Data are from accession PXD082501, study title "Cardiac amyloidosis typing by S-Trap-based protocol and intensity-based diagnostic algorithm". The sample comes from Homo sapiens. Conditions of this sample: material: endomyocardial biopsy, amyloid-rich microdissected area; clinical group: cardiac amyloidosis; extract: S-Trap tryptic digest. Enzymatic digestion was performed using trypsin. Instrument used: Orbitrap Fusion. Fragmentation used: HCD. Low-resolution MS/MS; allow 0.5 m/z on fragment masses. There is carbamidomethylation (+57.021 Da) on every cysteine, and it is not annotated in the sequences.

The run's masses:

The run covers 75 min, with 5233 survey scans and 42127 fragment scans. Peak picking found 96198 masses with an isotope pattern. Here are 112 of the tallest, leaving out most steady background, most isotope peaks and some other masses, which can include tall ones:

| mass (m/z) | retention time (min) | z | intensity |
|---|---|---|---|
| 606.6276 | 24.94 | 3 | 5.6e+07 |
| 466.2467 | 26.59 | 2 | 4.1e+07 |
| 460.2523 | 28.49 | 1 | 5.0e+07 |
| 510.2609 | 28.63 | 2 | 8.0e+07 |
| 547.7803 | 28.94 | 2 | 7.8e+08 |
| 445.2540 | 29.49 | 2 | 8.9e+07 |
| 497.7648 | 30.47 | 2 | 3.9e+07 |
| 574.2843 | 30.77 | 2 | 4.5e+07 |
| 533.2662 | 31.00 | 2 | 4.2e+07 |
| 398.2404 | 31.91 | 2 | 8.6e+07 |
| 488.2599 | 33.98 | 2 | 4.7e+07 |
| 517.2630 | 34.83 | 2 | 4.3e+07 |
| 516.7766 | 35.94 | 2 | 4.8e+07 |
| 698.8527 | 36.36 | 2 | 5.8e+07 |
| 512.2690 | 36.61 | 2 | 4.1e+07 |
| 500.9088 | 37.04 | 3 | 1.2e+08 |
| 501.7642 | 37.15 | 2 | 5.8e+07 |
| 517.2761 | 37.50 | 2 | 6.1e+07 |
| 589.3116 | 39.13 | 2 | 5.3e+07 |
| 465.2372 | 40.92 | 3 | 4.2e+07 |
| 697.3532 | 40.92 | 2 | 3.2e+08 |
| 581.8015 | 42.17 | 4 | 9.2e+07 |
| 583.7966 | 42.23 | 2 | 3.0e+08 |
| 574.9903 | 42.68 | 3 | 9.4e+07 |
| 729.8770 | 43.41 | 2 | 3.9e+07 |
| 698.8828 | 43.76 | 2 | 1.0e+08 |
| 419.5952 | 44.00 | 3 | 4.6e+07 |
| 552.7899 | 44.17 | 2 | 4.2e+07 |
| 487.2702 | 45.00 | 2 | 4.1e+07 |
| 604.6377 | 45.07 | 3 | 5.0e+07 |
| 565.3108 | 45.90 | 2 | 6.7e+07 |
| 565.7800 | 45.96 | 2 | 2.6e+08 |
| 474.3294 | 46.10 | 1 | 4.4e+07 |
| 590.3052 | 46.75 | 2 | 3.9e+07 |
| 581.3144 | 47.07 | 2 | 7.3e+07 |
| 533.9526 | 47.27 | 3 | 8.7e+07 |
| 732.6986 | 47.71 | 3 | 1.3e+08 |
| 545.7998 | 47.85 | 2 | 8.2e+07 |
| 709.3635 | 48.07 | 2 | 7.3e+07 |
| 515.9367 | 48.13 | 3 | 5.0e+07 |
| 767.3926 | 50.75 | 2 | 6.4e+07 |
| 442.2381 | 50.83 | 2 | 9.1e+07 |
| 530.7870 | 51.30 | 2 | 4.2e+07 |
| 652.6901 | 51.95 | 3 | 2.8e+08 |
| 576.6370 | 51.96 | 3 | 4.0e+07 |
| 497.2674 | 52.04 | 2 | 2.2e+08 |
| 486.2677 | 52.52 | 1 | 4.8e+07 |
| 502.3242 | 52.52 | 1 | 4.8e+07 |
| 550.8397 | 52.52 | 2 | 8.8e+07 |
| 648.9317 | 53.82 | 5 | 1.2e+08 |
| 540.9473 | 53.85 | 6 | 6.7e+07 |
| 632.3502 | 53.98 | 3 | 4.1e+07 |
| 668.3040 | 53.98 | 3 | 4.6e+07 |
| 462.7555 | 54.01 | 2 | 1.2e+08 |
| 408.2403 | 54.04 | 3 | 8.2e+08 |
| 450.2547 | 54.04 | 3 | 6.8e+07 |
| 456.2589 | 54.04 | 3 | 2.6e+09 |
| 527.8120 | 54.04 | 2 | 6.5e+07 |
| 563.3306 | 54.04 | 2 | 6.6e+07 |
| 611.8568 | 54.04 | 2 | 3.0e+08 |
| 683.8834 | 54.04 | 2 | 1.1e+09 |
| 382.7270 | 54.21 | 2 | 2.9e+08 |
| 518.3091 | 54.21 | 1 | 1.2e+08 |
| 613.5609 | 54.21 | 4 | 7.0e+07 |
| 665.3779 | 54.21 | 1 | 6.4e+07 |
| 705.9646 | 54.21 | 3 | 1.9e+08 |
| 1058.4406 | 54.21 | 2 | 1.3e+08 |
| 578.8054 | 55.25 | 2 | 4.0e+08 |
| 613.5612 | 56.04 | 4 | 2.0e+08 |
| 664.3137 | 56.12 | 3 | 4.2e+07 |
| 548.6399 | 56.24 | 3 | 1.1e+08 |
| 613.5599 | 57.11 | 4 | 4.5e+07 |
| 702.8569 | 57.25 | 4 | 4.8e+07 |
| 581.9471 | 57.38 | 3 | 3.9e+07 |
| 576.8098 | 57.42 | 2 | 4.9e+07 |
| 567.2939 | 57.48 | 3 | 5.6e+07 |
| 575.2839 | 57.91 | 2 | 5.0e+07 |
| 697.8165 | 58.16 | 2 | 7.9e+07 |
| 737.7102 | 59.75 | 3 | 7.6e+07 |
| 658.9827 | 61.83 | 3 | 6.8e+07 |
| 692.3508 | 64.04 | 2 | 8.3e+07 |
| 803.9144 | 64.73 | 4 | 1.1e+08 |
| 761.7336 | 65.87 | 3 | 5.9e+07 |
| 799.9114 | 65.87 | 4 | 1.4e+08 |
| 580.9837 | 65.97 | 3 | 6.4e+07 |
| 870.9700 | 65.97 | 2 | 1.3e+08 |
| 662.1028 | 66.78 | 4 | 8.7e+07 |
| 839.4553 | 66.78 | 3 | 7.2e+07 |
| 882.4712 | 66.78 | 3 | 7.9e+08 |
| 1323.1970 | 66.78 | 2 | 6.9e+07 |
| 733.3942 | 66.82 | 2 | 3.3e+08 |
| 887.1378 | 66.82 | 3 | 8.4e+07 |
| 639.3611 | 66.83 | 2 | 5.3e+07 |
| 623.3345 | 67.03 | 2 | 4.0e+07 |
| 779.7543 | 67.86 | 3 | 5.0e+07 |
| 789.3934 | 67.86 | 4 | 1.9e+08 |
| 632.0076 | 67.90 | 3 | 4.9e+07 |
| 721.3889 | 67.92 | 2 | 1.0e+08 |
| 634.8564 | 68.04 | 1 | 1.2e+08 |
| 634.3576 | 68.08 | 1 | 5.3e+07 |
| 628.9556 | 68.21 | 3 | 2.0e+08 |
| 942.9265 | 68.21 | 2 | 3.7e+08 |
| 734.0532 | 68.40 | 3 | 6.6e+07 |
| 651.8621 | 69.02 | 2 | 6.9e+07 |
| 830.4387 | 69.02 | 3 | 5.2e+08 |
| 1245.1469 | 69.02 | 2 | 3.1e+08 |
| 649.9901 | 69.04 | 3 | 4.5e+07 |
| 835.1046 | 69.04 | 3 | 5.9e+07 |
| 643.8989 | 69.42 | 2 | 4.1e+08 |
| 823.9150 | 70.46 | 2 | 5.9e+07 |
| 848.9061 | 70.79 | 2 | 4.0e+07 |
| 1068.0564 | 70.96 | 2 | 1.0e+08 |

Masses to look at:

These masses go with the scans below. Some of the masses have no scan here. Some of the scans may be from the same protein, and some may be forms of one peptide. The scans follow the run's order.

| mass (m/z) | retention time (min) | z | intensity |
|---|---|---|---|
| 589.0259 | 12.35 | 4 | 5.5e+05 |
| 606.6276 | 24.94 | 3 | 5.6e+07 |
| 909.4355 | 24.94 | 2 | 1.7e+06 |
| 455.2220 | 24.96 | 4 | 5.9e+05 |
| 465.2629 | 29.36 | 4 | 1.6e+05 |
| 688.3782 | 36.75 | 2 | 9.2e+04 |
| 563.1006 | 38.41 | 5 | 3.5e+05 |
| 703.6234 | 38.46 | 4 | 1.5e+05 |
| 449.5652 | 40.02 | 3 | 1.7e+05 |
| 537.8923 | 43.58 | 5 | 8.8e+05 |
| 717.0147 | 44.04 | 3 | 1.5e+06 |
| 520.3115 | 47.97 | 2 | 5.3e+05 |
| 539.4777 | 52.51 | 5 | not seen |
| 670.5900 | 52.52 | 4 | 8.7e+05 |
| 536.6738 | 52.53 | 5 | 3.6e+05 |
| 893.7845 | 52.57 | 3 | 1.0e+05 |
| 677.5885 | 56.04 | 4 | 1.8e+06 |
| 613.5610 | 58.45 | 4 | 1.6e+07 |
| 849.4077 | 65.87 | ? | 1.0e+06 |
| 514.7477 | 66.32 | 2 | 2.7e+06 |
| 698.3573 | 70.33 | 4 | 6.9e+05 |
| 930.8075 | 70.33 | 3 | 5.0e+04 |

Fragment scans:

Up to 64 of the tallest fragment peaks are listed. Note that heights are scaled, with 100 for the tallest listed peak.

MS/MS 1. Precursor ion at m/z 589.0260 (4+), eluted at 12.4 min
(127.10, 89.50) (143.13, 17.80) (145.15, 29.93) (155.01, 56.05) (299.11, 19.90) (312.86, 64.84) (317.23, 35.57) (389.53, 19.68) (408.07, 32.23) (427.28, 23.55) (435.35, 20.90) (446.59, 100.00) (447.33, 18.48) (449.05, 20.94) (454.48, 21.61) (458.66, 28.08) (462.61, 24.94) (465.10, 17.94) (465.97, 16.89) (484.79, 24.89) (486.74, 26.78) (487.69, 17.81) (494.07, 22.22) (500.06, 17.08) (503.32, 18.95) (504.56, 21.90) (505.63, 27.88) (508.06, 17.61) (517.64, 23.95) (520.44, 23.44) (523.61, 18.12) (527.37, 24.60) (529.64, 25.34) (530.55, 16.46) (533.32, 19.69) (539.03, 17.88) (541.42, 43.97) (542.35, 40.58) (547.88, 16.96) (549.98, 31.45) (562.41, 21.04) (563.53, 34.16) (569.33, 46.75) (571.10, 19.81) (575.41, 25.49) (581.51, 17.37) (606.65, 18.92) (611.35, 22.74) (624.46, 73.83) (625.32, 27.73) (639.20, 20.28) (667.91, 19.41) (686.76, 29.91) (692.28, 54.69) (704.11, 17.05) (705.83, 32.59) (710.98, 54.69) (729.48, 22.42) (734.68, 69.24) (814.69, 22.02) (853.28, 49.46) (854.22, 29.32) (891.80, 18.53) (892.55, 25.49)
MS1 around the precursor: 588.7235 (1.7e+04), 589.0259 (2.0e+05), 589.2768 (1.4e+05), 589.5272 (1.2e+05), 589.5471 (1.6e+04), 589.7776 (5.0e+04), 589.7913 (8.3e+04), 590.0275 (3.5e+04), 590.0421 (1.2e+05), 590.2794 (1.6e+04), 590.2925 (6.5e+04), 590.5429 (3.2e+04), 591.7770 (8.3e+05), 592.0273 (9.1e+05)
What each peak is: nothing assigned
Sequences that fit: none found

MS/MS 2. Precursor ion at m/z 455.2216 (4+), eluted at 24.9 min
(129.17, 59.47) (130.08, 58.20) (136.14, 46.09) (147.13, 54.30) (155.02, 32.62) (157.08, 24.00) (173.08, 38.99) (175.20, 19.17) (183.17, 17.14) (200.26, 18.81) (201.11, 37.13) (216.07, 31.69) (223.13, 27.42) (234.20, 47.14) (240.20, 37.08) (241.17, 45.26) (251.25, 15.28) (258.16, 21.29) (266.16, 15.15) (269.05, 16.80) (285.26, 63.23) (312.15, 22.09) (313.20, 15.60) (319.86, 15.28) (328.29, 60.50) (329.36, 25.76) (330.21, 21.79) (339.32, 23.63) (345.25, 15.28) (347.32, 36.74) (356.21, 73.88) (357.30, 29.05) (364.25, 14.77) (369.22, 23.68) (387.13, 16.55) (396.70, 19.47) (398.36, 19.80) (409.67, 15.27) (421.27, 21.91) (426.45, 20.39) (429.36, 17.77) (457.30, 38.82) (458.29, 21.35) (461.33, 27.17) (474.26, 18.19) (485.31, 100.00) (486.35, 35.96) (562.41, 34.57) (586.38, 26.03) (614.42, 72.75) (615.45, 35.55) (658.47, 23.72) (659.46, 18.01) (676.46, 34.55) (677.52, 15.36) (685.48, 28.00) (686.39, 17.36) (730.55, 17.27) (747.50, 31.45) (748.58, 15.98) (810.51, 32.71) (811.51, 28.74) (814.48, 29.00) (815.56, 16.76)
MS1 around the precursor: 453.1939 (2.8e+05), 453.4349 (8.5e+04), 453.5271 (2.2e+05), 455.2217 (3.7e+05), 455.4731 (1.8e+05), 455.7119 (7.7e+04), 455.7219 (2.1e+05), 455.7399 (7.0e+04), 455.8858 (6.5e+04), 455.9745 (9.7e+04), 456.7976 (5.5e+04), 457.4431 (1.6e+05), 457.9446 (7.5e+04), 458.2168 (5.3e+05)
What each peak is:
129.17  a1 or y1-H2O
147.13  y1
234.20  y2
285.26  b2
328.29  a3
347.32  y3
356.21  b3
461.33  y4
485.31  b4
486.35  b4 isotope
562.41  y5
586.38  a5
614.42  b5
615.45  b5 isotope
658.47  y6-H2O or y12-H2O²⁺
676.46  y6
677.52  y6 isotope
685.48  b6
747.50  y7
748.58  y7 isotope
814.48  b7
815.56  b7 isotope
Sequences that fit:
- RQAEEAEEQANTNLSK - 99%
Protein: Myosin-7 (MYH7, P12883) (or a close relative)

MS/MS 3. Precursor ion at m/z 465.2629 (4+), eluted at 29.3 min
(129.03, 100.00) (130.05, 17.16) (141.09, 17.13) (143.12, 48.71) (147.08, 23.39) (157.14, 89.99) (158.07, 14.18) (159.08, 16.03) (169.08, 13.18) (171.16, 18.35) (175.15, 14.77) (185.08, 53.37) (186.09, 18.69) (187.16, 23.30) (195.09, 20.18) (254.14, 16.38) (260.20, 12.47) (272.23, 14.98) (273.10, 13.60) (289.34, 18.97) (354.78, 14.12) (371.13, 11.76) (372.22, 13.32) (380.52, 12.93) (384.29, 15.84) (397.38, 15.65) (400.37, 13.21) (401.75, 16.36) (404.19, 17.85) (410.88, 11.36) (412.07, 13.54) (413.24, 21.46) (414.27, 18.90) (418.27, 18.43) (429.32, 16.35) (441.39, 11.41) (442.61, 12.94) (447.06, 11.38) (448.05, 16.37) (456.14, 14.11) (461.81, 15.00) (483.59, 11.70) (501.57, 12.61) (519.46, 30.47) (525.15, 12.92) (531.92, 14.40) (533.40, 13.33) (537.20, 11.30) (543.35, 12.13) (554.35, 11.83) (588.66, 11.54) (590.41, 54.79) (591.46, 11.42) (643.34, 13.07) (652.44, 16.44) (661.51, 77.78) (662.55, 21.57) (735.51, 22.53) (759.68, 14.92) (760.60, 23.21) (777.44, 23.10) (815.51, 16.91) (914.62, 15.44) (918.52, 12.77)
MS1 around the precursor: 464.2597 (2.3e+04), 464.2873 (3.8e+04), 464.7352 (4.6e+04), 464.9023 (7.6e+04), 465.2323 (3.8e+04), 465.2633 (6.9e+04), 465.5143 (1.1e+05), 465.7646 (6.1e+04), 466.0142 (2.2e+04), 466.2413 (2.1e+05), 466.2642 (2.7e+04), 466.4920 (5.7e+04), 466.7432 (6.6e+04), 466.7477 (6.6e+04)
What each peak is:
129.03  y1-H2O
147.08  y1
157.14  a2
185.08  b2
289.34  y2
400.37  y3-H2O or a5
418.27  y3
519.46  y4
590.41  y5
591.46  y5 isotope
661.51  y6
662.55  y6 isotope
760.60  y7
918.52  y9
Sequences that fit:
- ALVSGKPAESSAVAATEK(+14.02)K - 80%
- ALVSGKPAESSAVAATEKK(+14.02) - 5%
Localization is not certain.
Protein: NADH dehydrogenase [ubiquinone] 1 alpha subcomplex subunit 7 (NDUFA7, O95182)

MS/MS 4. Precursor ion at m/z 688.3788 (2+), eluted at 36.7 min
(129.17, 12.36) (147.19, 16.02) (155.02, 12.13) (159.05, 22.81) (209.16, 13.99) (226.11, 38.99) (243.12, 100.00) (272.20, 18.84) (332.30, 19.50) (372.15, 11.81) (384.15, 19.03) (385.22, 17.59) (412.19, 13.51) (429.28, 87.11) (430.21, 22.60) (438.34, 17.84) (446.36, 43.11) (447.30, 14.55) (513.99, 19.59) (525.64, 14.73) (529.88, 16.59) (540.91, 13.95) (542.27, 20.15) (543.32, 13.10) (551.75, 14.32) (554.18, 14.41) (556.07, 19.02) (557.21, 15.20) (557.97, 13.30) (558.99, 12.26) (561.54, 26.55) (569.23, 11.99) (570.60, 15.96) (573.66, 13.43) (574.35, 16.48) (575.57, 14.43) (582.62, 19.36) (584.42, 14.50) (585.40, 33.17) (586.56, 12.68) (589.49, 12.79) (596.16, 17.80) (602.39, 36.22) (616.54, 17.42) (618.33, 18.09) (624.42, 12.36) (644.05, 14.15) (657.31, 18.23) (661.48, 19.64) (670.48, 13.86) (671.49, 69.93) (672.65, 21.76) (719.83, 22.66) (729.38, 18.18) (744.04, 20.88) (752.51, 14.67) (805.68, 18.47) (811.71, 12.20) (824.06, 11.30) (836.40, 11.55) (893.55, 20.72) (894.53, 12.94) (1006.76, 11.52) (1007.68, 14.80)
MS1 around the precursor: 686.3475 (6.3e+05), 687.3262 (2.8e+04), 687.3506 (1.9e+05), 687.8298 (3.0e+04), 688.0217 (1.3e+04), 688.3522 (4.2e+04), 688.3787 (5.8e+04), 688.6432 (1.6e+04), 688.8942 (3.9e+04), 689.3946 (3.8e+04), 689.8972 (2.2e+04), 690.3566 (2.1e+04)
What each peak is: nothing assigned
Sequences that fit: unknown

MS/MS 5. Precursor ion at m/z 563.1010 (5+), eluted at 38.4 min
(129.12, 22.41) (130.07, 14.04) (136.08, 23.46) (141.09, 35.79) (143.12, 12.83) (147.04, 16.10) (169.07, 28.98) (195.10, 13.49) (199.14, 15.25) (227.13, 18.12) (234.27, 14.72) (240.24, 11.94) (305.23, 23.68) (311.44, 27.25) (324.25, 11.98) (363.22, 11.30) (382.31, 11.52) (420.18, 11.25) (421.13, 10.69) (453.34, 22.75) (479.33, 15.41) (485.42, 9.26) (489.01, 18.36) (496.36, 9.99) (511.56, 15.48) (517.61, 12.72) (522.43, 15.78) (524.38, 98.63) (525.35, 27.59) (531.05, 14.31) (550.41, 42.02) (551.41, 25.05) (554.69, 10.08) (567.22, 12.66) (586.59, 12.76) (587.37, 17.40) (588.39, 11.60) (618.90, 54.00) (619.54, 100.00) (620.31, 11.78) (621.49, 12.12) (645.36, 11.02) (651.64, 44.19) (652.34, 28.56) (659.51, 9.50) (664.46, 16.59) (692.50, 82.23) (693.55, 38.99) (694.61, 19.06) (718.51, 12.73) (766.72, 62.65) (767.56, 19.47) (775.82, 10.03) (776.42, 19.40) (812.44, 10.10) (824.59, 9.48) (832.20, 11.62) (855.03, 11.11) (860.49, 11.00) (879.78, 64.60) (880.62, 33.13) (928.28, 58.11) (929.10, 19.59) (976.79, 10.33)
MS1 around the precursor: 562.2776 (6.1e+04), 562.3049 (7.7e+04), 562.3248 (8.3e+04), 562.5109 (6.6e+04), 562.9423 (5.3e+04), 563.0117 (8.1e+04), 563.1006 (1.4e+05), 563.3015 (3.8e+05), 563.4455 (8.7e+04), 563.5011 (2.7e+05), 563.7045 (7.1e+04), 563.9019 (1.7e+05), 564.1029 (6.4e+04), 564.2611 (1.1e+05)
What each peak is:
129.12  y1-H2O
143.12  b2
147.04  y1
234.27  y2
240.24  b3
305.23  y3
311.44  b7²⁺
382.31  b4
420.18  y4
453.34  b5
479.33  b11²⁺
511.56  y13³⁺
524.38  b6
525.35  b6 isotope
567.22  y5
621.49  b7
651.64  y17³⁺
692.50  b8
693.55  b8 isotope
766.72  y13²⁺
832.20  b17²⁺
860.49  b10
879.78  y15²⁺
928.28  y16²⁺
976.79  y17²⁺
Sequences that fit:
- AAPK(+14.02)AAPAPAPPPEPERPKEVEFDASK - 85%
Protein: Myosin light chain 3 (MYL3, P08590)

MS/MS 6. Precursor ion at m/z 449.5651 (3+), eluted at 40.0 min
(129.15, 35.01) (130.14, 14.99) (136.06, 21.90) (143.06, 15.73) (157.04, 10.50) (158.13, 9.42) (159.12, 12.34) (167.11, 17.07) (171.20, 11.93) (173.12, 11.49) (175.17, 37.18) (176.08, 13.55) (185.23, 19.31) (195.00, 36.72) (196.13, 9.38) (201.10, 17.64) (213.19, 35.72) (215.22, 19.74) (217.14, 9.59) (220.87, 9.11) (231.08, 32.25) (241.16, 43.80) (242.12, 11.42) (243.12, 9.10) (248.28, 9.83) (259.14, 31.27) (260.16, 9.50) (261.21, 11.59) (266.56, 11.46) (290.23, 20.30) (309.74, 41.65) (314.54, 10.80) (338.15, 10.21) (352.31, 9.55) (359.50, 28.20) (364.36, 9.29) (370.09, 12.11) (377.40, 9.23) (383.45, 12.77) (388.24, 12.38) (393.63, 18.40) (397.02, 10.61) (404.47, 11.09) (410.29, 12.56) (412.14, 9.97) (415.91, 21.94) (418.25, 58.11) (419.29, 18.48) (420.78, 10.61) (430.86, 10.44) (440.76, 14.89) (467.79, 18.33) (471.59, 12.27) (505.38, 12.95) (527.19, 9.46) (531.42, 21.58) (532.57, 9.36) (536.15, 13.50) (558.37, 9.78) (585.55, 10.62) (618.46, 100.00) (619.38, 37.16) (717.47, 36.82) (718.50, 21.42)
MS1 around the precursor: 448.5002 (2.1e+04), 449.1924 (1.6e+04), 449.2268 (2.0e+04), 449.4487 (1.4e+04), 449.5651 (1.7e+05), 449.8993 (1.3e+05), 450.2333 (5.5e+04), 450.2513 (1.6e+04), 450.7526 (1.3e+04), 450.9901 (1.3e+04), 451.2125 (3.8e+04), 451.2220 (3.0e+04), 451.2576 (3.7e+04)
What each peak is:
175.17  y1
231.08  a2
241.16  b2-H2O
259.14  b2
290.23  y2
309.74  y5²⁺
359.50  y6²⁺
388.24  b3
415.91  y7²⁺
418.25  y3
419.29  y3 isotope
531.42  y4
532.57  y4 isotope
618.46  y5
619.38  y5 isotope
717.47  y6
718.50  y6 isotope
Sequences that fit:
- EEEELVSLKDR - 99%
Protein: Troponin T, cardiac muscle (TNNT2, P45379)

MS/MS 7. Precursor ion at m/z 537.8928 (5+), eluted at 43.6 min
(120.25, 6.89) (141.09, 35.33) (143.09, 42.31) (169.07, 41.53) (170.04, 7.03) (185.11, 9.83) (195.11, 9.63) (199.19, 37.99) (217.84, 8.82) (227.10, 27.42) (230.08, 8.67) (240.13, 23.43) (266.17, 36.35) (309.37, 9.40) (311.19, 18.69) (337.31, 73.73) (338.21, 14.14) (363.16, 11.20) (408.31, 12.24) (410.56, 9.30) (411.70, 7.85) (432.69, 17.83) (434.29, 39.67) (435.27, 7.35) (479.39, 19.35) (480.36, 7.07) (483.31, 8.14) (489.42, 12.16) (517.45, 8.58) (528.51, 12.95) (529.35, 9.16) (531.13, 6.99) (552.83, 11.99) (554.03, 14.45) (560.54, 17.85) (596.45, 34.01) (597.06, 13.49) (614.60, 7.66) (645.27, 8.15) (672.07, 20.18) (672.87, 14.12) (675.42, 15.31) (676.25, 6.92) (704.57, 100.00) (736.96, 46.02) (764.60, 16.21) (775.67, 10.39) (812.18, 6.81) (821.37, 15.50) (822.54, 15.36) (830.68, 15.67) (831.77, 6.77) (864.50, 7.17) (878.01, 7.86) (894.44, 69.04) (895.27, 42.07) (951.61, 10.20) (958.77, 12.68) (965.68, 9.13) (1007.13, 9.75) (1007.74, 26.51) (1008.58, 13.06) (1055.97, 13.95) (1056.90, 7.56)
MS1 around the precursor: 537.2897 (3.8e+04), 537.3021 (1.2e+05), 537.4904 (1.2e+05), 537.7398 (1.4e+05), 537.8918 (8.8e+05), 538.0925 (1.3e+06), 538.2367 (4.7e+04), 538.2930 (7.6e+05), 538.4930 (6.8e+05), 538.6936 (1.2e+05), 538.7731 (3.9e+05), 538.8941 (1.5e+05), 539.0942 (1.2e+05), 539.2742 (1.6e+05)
What each peak is:
120.25  immonium F
143.09  b2
240.13  b3
311.19  b4
337.31  b8²⁺
408.31  b5
479.39  b6
480.36  b6 isotope
489.42  y4
560.54  y5
596.45  y15³⁺
675.42  y6
676.25  y6 isotope
822.54  y7
894.44  y15²⁺
951.61  y8
958.77  y16²⁺
1007.13  y17²⁺
1055.97  y18²⁺
Sequences that fit:
- AAPAPAPPPEPERPKEVEFDASK(+14.02)IK - 75%
- AAPAPAPPPEPERPKEVEFDASKIK(+14.02) - 5%
Localization is not certain.
Protein: Myosin light chain 3 (MYL3, P08590)

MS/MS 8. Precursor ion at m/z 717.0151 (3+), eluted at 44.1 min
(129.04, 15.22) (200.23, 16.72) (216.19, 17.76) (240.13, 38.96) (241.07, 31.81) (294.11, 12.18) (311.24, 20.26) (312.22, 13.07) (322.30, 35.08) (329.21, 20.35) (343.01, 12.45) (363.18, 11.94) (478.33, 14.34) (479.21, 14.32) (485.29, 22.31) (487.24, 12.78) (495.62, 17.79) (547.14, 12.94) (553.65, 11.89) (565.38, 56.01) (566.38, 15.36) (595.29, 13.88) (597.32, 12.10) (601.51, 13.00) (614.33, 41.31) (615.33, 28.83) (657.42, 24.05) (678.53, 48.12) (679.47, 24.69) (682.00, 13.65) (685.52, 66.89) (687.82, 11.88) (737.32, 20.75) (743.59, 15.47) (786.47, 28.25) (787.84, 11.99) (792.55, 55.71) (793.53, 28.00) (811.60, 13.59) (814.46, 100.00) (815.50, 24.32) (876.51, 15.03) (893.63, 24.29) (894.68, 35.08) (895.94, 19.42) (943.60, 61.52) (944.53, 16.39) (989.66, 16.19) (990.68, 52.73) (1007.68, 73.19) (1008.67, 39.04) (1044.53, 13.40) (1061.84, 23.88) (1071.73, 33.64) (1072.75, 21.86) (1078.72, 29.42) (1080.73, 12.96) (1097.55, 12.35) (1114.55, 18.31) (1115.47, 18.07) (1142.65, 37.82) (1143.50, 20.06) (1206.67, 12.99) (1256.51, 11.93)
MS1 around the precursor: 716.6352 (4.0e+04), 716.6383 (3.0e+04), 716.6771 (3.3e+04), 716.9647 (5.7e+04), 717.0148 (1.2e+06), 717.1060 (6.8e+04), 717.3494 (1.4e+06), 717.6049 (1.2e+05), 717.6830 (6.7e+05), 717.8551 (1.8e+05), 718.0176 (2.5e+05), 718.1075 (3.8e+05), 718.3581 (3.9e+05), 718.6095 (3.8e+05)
Against scan 2, this peptide measures about 331.17 Da heavier. Shared peaks include that scan's b4, b5, b6 and b7. Moved by the same mass: that scan's y1 to 478.33 (y3 here), y2 to 565.38 (y4 here), y3 to 678.53 (y5 here), y4 to 792.55 (y6 here), y5 to 893.63 (y7 here).
What each peak is:
322.30  y2
478.33  y3
485.29  b4
565.38  y4
566.38  y4 isotope
614.33  b5
657.42  a6
678.53  y5
685.52  b6
786.47  a7
792.55  y6
793.53  y6 isotope
814.46  b7
815.50  b7 isotope
893.63  y7
943.60  b8
944.53  b8 isotope
989.66  y8-H2O
990.68  y8-NH3
1007.68  y8
1008.67  y8 isotope
1071.73  b9
1072.75  b9 isotope
1078.72  y9
1142.65  b10
1143.50  b10 isotope
1206.67  y10
Sequences that fit:
- RQAEEAEEQANTNLSK(+27.99)FR - 90%
Protein: Myosin-7 (MYH7, P12883) (or a close relative)

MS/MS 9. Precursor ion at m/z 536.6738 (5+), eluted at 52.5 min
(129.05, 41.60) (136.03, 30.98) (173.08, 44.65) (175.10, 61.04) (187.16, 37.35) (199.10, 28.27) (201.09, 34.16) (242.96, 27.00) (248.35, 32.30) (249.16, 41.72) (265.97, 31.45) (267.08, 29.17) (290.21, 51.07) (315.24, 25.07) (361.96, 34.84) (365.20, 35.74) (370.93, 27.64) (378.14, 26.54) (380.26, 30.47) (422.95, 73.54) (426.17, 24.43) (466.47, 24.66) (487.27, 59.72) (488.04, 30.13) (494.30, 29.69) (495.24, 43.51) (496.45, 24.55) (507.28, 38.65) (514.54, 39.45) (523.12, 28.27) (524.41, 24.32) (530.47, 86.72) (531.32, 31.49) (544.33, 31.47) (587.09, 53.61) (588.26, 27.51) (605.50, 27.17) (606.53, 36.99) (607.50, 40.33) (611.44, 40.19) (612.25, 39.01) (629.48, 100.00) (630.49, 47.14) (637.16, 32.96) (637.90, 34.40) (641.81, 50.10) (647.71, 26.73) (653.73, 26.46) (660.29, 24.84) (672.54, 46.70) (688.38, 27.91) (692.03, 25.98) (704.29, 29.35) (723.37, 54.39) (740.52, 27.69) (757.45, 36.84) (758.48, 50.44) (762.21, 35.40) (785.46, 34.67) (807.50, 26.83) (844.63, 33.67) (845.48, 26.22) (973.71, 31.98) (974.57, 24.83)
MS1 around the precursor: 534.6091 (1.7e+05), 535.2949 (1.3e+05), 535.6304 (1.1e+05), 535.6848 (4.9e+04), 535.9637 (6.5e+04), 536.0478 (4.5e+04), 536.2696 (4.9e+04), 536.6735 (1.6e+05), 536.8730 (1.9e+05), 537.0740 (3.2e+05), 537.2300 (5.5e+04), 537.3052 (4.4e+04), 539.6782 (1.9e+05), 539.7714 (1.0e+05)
What each peak is:
175.10  y1
315.24  y5²⁺
361.96  b6²⁺
365.20  b3
426.17  b7²⁺
494.30  b4
523.12  y9²⁺
530.47  y4
531.32  y4 isotope
607.50  b5
611.44  y5-H2O
629.48  y5
630.49  y5 isotope
637.16  y11²⁺
653.73  y17³⁺
660.29  b11-NH3²⁺ or b11-H2O²⁺
672.54  y12²⁺
692.03  y18³⁺
704.29  b12²⁺ or b6-H2O
740.52  y6-NH3
757.45  y6
762.21  b13²⁺
844.63  y7
973.71  y8
974.57  y8 isotope
Sequences that fit:
- VQHELDEAEERADIAESQVNKLR - 99%
Protein: Myosin-7 (MYH7, P12883) (or a close relative)

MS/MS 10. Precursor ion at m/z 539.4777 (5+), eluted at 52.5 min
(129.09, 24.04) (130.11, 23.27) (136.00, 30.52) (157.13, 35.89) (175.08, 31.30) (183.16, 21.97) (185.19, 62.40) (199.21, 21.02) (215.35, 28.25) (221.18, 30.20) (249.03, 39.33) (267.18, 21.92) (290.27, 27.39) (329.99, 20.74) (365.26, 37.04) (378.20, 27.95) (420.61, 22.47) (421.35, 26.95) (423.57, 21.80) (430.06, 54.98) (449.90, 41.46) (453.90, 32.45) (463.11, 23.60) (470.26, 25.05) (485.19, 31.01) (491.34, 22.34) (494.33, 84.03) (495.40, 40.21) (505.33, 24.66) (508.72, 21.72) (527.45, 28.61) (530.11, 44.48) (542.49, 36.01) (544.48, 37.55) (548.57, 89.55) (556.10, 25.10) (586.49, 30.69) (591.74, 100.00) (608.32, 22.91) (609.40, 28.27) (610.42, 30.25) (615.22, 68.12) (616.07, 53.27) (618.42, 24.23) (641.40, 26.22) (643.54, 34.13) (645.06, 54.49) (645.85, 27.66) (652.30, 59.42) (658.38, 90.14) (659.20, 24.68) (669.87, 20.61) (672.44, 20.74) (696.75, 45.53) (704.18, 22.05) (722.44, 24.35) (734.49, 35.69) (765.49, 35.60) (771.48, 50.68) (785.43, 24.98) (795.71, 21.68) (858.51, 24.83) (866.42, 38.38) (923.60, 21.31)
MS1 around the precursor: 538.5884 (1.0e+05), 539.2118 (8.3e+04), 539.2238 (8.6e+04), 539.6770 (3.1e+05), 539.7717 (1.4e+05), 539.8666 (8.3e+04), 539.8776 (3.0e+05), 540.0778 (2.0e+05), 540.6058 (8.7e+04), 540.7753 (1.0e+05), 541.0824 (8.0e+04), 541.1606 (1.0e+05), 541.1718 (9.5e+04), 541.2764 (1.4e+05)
Relative to scan 9, the neutral mass is about 14.02 Da heavier. Recurring here: scan 9's b3, b4 and y1. Moved by the same mass, divided by the ion's charge: that scan's y4 to 544.48, y5 to 643.54, y6 to 771.48, y7 to 858.51, y17³⁺ to 658.38.
What each peak is:
157.13  y1-H2O
175.08  y1
183.16  b3²⁺
365.26  b3
430.06  y7²⁺ or y11³⁺
470.26  b12³⁺
494.33  b4
544.48  y4
548.57  y14³⁺
615.22  y16³⁺
643.54  y5
658.38  y17³⁺
696.75  y18³⁺
722.44  b6
771.48  y6
858.51  y7
Sequences that fit:
- VQHELDEAEERADIAESQVNK(+14.02)LR - 85%
Protein: Myosin-7 (MYH7, P12883) (or a close relative)

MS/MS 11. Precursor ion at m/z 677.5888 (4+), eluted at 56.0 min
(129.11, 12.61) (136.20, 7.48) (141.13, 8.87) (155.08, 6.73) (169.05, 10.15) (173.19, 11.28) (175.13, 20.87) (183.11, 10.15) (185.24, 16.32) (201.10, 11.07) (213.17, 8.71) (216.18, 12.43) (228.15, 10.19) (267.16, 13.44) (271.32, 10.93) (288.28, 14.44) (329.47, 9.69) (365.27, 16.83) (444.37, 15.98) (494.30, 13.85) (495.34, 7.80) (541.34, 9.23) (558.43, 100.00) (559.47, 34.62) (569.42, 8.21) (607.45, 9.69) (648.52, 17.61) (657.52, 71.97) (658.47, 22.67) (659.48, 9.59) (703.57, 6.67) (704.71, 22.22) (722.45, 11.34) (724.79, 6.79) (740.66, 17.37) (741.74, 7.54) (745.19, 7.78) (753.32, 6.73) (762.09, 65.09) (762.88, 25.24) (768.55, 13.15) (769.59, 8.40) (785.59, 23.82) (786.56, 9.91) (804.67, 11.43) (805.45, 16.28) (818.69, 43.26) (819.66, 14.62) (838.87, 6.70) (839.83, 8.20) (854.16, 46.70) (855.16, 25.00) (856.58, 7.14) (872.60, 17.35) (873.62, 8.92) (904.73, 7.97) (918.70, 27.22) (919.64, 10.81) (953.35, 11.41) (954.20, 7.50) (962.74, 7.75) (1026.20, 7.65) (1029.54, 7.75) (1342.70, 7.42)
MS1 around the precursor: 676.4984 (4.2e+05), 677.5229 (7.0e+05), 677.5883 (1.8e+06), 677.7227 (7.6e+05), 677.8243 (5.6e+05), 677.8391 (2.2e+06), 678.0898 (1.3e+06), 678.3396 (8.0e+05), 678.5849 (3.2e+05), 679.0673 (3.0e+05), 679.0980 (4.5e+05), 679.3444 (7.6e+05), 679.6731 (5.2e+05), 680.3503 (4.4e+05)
Relative to scan 9, the neutral mass is about 27.99 Da heavier. Shared peaks include that scan's b3, b4, b5, b13²⁺ and y1. Moved by the same mass, divided by the ion's charge: that scan's y4 to 558.43, y5 to 657.52, y5²⁺ to 329.47, y6 to 785.59, y7 to 872.60.
What each peak is:
175.13  y1
183.11  b3²⁺
228.15  b2
288.28  y2
329.47  y5²⁺
365.27  b3
444.37  y3
494.30  b4
541.34  y4-NH3
558.43  y4
559.47  y4 isotope
607.45  b5
657.52  y5
658.47  y5 isotope
704.71  b12²⁺
722.45  b6
762.09  b13²⁺
768.55  y6-NH3
769.59  y6-NH3 isotope
785.59  y6
786.56  y6 isotope
818.69  b14²⁺
854.16  b15²⁺
872.60  y7
873.62  y7 isotope
918.70  b16²⁺
1026.20  b18²⁺
Sequences that fit:
- VQHELDEAEERADIAESQVNK(+27.99)LR - 90%
Protein: Myosin-7 (MYH7, P12883) (or a close relative)

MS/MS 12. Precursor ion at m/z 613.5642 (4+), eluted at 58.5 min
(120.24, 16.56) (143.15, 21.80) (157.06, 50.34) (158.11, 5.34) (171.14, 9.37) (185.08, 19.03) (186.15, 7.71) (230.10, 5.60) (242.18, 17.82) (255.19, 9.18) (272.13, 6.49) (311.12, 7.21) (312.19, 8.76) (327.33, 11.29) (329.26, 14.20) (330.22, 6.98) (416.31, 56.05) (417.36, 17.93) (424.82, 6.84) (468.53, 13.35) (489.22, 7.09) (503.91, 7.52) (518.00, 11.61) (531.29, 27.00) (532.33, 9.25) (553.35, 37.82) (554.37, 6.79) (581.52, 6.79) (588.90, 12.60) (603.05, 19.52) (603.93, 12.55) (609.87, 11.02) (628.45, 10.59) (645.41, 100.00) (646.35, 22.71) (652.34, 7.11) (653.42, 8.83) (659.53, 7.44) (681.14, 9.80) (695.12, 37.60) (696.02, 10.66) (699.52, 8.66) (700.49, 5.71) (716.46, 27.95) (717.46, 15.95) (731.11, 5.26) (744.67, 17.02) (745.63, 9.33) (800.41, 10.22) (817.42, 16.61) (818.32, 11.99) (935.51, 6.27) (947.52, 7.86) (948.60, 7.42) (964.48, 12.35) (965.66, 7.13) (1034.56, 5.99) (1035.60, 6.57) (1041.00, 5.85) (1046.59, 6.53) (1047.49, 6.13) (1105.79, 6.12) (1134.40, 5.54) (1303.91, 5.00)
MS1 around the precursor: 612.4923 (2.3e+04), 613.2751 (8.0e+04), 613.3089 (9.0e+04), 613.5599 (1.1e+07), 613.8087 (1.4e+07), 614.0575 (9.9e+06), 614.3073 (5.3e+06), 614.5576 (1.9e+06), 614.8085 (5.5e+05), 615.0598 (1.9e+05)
What each peak is:
120.24  immonium F
157.06  b2
242.18  a3
581.52  b11²⁺
588.90  y10²⁺
628.45  y5-NH3
645.41  y5
646.35  y5 isotope
652.34  y17³⁺
695.12  b13²⁺
699.52  y6-NH3
716.46  y6
717.46  y6 isotope
1046.59  y9-NH3
Sequences that fit:
- VGLVEWHPTAANILFSAGYDYK - 90%
Protein: Coronin-2A (CORO2A, Q92828)

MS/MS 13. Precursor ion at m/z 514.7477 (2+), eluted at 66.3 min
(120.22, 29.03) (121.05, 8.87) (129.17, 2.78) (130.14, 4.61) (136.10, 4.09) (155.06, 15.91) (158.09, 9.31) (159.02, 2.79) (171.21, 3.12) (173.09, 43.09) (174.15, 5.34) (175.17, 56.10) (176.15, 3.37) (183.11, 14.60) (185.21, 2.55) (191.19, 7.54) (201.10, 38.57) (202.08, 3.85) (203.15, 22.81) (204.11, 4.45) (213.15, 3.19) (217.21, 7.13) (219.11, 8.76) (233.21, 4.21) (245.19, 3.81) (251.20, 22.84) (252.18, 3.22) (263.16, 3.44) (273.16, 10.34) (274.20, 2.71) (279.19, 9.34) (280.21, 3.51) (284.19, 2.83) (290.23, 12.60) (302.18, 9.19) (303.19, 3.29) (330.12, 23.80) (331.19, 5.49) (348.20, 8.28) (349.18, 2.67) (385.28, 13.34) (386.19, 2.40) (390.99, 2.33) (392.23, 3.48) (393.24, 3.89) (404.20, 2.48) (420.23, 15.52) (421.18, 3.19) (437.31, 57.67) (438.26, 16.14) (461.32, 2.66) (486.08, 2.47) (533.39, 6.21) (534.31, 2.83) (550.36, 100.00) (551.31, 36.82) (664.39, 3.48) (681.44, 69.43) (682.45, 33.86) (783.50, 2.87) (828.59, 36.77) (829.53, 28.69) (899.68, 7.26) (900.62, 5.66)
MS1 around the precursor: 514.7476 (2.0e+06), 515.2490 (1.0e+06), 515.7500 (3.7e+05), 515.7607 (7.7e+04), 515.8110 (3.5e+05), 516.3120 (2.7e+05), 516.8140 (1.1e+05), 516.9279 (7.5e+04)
What each peak is:
120.22  immonium F
158.09  y1-NH3
173.09  a2
175.17  y1
183.11  b2-H2O
201.10  b2
273.16  y2-NH3
290.23  y2
330.12  b3-H2O
348.20  b3
420.23  y3-NH3
421.18  y3-NH3 isotope
437.31  y3
438.26  y3 isotope
461.32  b4-H2O
533.39  y4-NH3
534.31  y4-NH3 isotope
550.36  y4
551.31  y4 isotope
664.39  y5-NH3
681.44  y5
682.45  y5 isotope
828.59  y6
Sequences that fit:
- EAFMLFDR - 99%
Protein: Myosin light chain 3 (MYL3, P08590)

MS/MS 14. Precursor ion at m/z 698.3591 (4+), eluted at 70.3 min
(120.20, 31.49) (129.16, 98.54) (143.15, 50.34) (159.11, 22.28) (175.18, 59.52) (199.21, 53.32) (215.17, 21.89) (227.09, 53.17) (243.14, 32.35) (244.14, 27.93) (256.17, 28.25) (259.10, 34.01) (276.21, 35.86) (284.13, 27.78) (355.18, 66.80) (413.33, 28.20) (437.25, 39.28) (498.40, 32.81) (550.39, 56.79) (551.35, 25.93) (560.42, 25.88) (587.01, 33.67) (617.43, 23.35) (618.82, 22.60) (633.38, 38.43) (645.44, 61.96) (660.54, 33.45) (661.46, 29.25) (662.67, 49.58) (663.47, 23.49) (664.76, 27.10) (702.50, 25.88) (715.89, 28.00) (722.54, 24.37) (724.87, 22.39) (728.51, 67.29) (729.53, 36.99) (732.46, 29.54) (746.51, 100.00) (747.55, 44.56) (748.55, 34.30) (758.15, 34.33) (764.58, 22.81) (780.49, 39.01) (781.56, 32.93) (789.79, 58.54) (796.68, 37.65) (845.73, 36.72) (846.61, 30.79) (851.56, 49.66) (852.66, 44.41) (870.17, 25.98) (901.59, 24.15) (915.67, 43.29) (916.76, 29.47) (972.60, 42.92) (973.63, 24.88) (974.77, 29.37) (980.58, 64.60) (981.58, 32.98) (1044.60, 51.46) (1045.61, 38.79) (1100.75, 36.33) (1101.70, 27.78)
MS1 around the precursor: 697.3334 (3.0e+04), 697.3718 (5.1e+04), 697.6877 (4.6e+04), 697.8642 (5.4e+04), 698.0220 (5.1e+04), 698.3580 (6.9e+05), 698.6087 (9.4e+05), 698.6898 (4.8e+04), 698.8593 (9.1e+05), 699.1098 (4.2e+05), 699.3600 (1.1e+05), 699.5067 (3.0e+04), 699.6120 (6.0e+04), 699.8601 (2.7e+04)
Against scan 13, this peptide measures about 1761.93 Da heavier. The peaks in common include scan 13's y1, y3 and y4.
What each peak is:
120.20  immonium F
175.18  y1
256.17  b2
437.25  y3
498.40  b4
550.39  y4
551.35  y4 isotope
587.01  y9²⁺
617.43  a5
645.44  b5
660.54  y10²⁺
715.89  y11-H2O²⁺
724.87  y11²⁺
728.51  b6-H2O
729.53  b6-H2O isotope
746.51  b6
747.55  b6 isotope
789.79  y12²⁺
972.60  b8
973.63  b8 isotope
974.77  y15²⁺
1044.60  y8
1045.61  y8 isotope
1100.75  b9
1101.70  b9 isotope
Sequences that fit:
- IK(+14.02)IEFTPEQIEEFKEAFM(+15.99)LFDR - 85%
Protein: Myosin light chain 3 (MYL3, P08590)

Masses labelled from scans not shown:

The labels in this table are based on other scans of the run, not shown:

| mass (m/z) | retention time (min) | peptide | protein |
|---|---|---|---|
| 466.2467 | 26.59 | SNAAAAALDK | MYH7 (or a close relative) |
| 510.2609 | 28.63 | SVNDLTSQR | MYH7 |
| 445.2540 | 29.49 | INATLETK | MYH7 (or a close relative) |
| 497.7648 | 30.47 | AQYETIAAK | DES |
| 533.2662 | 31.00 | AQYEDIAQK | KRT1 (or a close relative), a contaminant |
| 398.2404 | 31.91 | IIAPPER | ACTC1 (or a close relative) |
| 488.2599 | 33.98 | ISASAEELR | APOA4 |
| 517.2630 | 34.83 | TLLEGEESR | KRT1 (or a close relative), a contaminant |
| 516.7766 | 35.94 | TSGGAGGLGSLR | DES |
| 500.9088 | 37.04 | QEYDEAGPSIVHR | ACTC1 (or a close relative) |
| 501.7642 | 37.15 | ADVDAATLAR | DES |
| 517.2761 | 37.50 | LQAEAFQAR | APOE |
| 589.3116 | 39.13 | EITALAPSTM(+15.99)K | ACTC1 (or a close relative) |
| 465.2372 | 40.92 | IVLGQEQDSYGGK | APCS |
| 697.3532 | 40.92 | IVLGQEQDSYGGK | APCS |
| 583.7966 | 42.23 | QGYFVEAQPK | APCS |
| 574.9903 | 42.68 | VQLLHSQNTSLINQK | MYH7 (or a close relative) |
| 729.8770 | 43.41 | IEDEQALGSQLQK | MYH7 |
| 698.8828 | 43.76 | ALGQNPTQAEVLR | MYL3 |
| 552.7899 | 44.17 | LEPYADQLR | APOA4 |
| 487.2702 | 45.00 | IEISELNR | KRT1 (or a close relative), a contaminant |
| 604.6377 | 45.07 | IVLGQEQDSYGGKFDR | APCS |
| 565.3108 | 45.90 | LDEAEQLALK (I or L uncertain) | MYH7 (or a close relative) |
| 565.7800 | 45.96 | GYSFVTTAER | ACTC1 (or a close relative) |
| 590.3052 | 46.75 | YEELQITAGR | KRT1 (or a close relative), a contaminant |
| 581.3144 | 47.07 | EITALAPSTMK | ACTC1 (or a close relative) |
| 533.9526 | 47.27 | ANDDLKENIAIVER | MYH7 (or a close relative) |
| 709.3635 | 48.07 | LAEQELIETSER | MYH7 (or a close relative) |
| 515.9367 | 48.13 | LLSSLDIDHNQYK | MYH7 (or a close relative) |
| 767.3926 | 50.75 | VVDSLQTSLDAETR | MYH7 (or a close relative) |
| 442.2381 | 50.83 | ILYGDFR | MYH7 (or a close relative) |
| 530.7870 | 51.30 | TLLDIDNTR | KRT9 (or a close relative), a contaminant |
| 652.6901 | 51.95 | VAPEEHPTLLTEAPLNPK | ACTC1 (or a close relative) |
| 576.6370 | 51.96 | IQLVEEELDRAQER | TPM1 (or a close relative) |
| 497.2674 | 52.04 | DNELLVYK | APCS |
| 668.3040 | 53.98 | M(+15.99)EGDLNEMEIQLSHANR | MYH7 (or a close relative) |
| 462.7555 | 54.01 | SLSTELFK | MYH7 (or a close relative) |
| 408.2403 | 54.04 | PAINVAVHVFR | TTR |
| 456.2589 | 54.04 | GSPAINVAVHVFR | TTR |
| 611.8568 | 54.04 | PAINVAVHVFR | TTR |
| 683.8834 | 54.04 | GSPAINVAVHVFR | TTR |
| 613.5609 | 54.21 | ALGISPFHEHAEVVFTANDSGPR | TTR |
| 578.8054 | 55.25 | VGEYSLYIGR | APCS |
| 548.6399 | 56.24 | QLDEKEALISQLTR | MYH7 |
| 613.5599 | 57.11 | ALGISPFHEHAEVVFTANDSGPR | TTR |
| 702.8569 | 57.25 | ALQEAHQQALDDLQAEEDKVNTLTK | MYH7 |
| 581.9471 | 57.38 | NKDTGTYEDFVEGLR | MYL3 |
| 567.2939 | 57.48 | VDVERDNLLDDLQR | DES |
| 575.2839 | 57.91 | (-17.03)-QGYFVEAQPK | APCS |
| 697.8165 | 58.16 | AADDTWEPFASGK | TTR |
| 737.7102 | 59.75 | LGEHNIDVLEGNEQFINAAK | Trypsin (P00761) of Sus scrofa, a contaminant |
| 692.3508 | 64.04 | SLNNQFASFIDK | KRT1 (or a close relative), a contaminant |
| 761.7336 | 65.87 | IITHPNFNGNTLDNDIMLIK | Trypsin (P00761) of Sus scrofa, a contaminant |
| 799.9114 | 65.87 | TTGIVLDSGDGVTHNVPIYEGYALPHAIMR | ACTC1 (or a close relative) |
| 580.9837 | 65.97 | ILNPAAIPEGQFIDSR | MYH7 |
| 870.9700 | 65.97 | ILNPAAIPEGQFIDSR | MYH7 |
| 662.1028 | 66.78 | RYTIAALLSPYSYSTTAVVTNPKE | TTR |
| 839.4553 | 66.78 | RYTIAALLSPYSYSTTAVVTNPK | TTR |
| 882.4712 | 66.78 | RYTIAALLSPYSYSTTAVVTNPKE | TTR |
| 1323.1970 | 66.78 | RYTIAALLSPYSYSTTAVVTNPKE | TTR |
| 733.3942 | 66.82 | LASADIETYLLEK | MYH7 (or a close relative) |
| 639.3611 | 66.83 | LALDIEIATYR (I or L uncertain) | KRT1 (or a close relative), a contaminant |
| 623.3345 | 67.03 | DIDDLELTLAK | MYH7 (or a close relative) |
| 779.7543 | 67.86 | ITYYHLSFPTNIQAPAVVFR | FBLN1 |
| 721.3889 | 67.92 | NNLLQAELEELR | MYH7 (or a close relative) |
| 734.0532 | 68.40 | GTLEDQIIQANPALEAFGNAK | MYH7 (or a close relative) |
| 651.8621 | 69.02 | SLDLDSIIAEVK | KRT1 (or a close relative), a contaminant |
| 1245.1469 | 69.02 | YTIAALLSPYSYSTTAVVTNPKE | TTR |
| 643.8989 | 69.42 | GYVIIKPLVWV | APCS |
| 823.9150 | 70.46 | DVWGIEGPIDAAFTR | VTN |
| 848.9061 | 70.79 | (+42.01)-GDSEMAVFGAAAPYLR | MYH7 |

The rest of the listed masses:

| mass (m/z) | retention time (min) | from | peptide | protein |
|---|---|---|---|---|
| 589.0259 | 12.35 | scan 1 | unlabelled | - |
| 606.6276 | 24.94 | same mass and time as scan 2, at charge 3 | RQAEEAEEQANTNLSK | MYH7 (or a close relative) |
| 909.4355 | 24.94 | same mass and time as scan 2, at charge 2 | RQAEEAEEQANTNLSK | MYH7 (or a close relative) |
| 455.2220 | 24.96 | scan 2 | RQAEEAEEQANTNLSK | MYH7 (or a close relative) |
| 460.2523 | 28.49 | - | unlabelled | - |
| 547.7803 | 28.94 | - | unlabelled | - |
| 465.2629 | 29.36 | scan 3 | ALVSGKPAESSAVAATEK(+14.02)K (site uncertain) | NDUFA7 |
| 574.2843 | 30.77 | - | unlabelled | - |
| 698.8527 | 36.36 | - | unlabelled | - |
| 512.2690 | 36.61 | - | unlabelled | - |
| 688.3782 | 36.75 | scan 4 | unlabelled | - |
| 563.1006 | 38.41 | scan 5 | AAPK(+14.02)AAPAPAPPPEPERPKEVEFDASK | MYL3 |
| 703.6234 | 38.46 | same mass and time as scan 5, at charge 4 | AAPK(+14.02)AAPAPAPPPEPERPKEVEFDASK | MYL3 |
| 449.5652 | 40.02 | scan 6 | EEEELVSLKDR | TNNT2 |
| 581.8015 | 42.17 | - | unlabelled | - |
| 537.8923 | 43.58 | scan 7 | AAPAPAPPPEPERPKEVEFDASK(+14.02)IK (site uncertain) | MYL3 |
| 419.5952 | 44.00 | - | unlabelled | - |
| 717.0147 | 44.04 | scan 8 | RQAEEAEEQANTNLSK(+27.99)FR | MYH7 (or a close relative) |
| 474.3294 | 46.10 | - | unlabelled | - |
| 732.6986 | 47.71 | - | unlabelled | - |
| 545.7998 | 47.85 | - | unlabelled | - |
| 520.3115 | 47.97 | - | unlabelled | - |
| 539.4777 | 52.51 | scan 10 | VQHELDEAEERADIAESQVNK(+14.02)LR | MYH7 (or a close relative) |
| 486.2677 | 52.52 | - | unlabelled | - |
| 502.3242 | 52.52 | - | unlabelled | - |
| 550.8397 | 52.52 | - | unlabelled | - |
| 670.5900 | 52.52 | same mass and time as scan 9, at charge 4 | VQHELDEAEERADIAESQVNKLR | MYH7 (or a close relative) |
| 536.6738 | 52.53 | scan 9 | VQHELDEAEERADIAESQVNKLR | MYH7 (or a close relative) |
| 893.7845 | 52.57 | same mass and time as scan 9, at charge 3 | VQHELDEAEERADIAESQVNKLR | MYH7 (or a close relative) |
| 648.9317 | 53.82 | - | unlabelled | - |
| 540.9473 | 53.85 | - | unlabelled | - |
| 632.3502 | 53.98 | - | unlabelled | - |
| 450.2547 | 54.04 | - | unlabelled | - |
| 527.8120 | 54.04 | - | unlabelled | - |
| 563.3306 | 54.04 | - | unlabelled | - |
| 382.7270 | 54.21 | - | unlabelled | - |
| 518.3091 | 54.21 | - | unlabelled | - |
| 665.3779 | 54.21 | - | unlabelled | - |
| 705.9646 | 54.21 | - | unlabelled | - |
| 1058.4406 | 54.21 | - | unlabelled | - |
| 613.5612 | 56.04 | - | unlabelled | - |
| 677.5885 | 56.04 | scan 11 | VQHELDEAEERADIAESQVNK(+27.99)LR | MYH7 (or a close relative) |
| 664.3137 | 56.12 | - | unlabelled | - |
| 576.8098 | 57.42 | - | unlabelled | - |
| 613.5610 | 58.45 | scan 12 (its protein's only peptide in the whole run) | VGLVEWHPTAANILFSAGYDYK | CORO2A (rests on one peptide) |
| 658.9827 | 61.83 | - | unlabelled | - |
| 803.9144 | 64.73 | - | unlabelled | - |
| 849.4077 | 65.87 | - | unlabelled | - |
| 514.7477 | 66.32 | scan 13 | EAFMLFDR | MYL3 |
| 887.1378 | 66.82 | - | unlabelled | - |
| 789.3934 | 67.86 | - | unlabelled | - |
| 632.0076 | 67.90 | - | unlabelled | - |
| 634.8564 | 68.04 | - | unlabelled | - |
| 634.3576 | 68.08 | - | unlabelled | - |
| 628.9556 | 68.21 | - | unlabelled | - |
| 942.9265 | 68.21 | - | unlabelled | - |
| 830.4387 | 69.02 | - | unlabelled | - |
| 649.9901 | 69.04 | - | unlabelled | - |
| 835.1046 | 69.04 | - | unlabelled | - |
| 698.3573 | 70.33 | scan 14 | IK(+14.02)IEFTPEQIEEFKEAFM(+15.99)LFDR | MYL3 |
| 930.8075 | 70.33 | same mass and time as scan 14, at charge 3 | IK(+14.02)IEFTPEQIEEFKEAFM(+15.99)LFDR | MYL3 |
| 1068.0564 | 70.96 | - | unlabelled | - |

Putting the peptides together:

- Scans 2, 8, 9, 10 and 11: 3 peptides of Myosin-7 (MYH7, P12883). These scans cover residues 1880-1897 and 1899-1921 of its 1935 residues. Each could also come from a close relative.
- Scans 5, 7, 13 and 14: 4 peptides of Myosin light chain 3 (MYL3, P08590). These scans cover residues 15-63 of its 195 residues.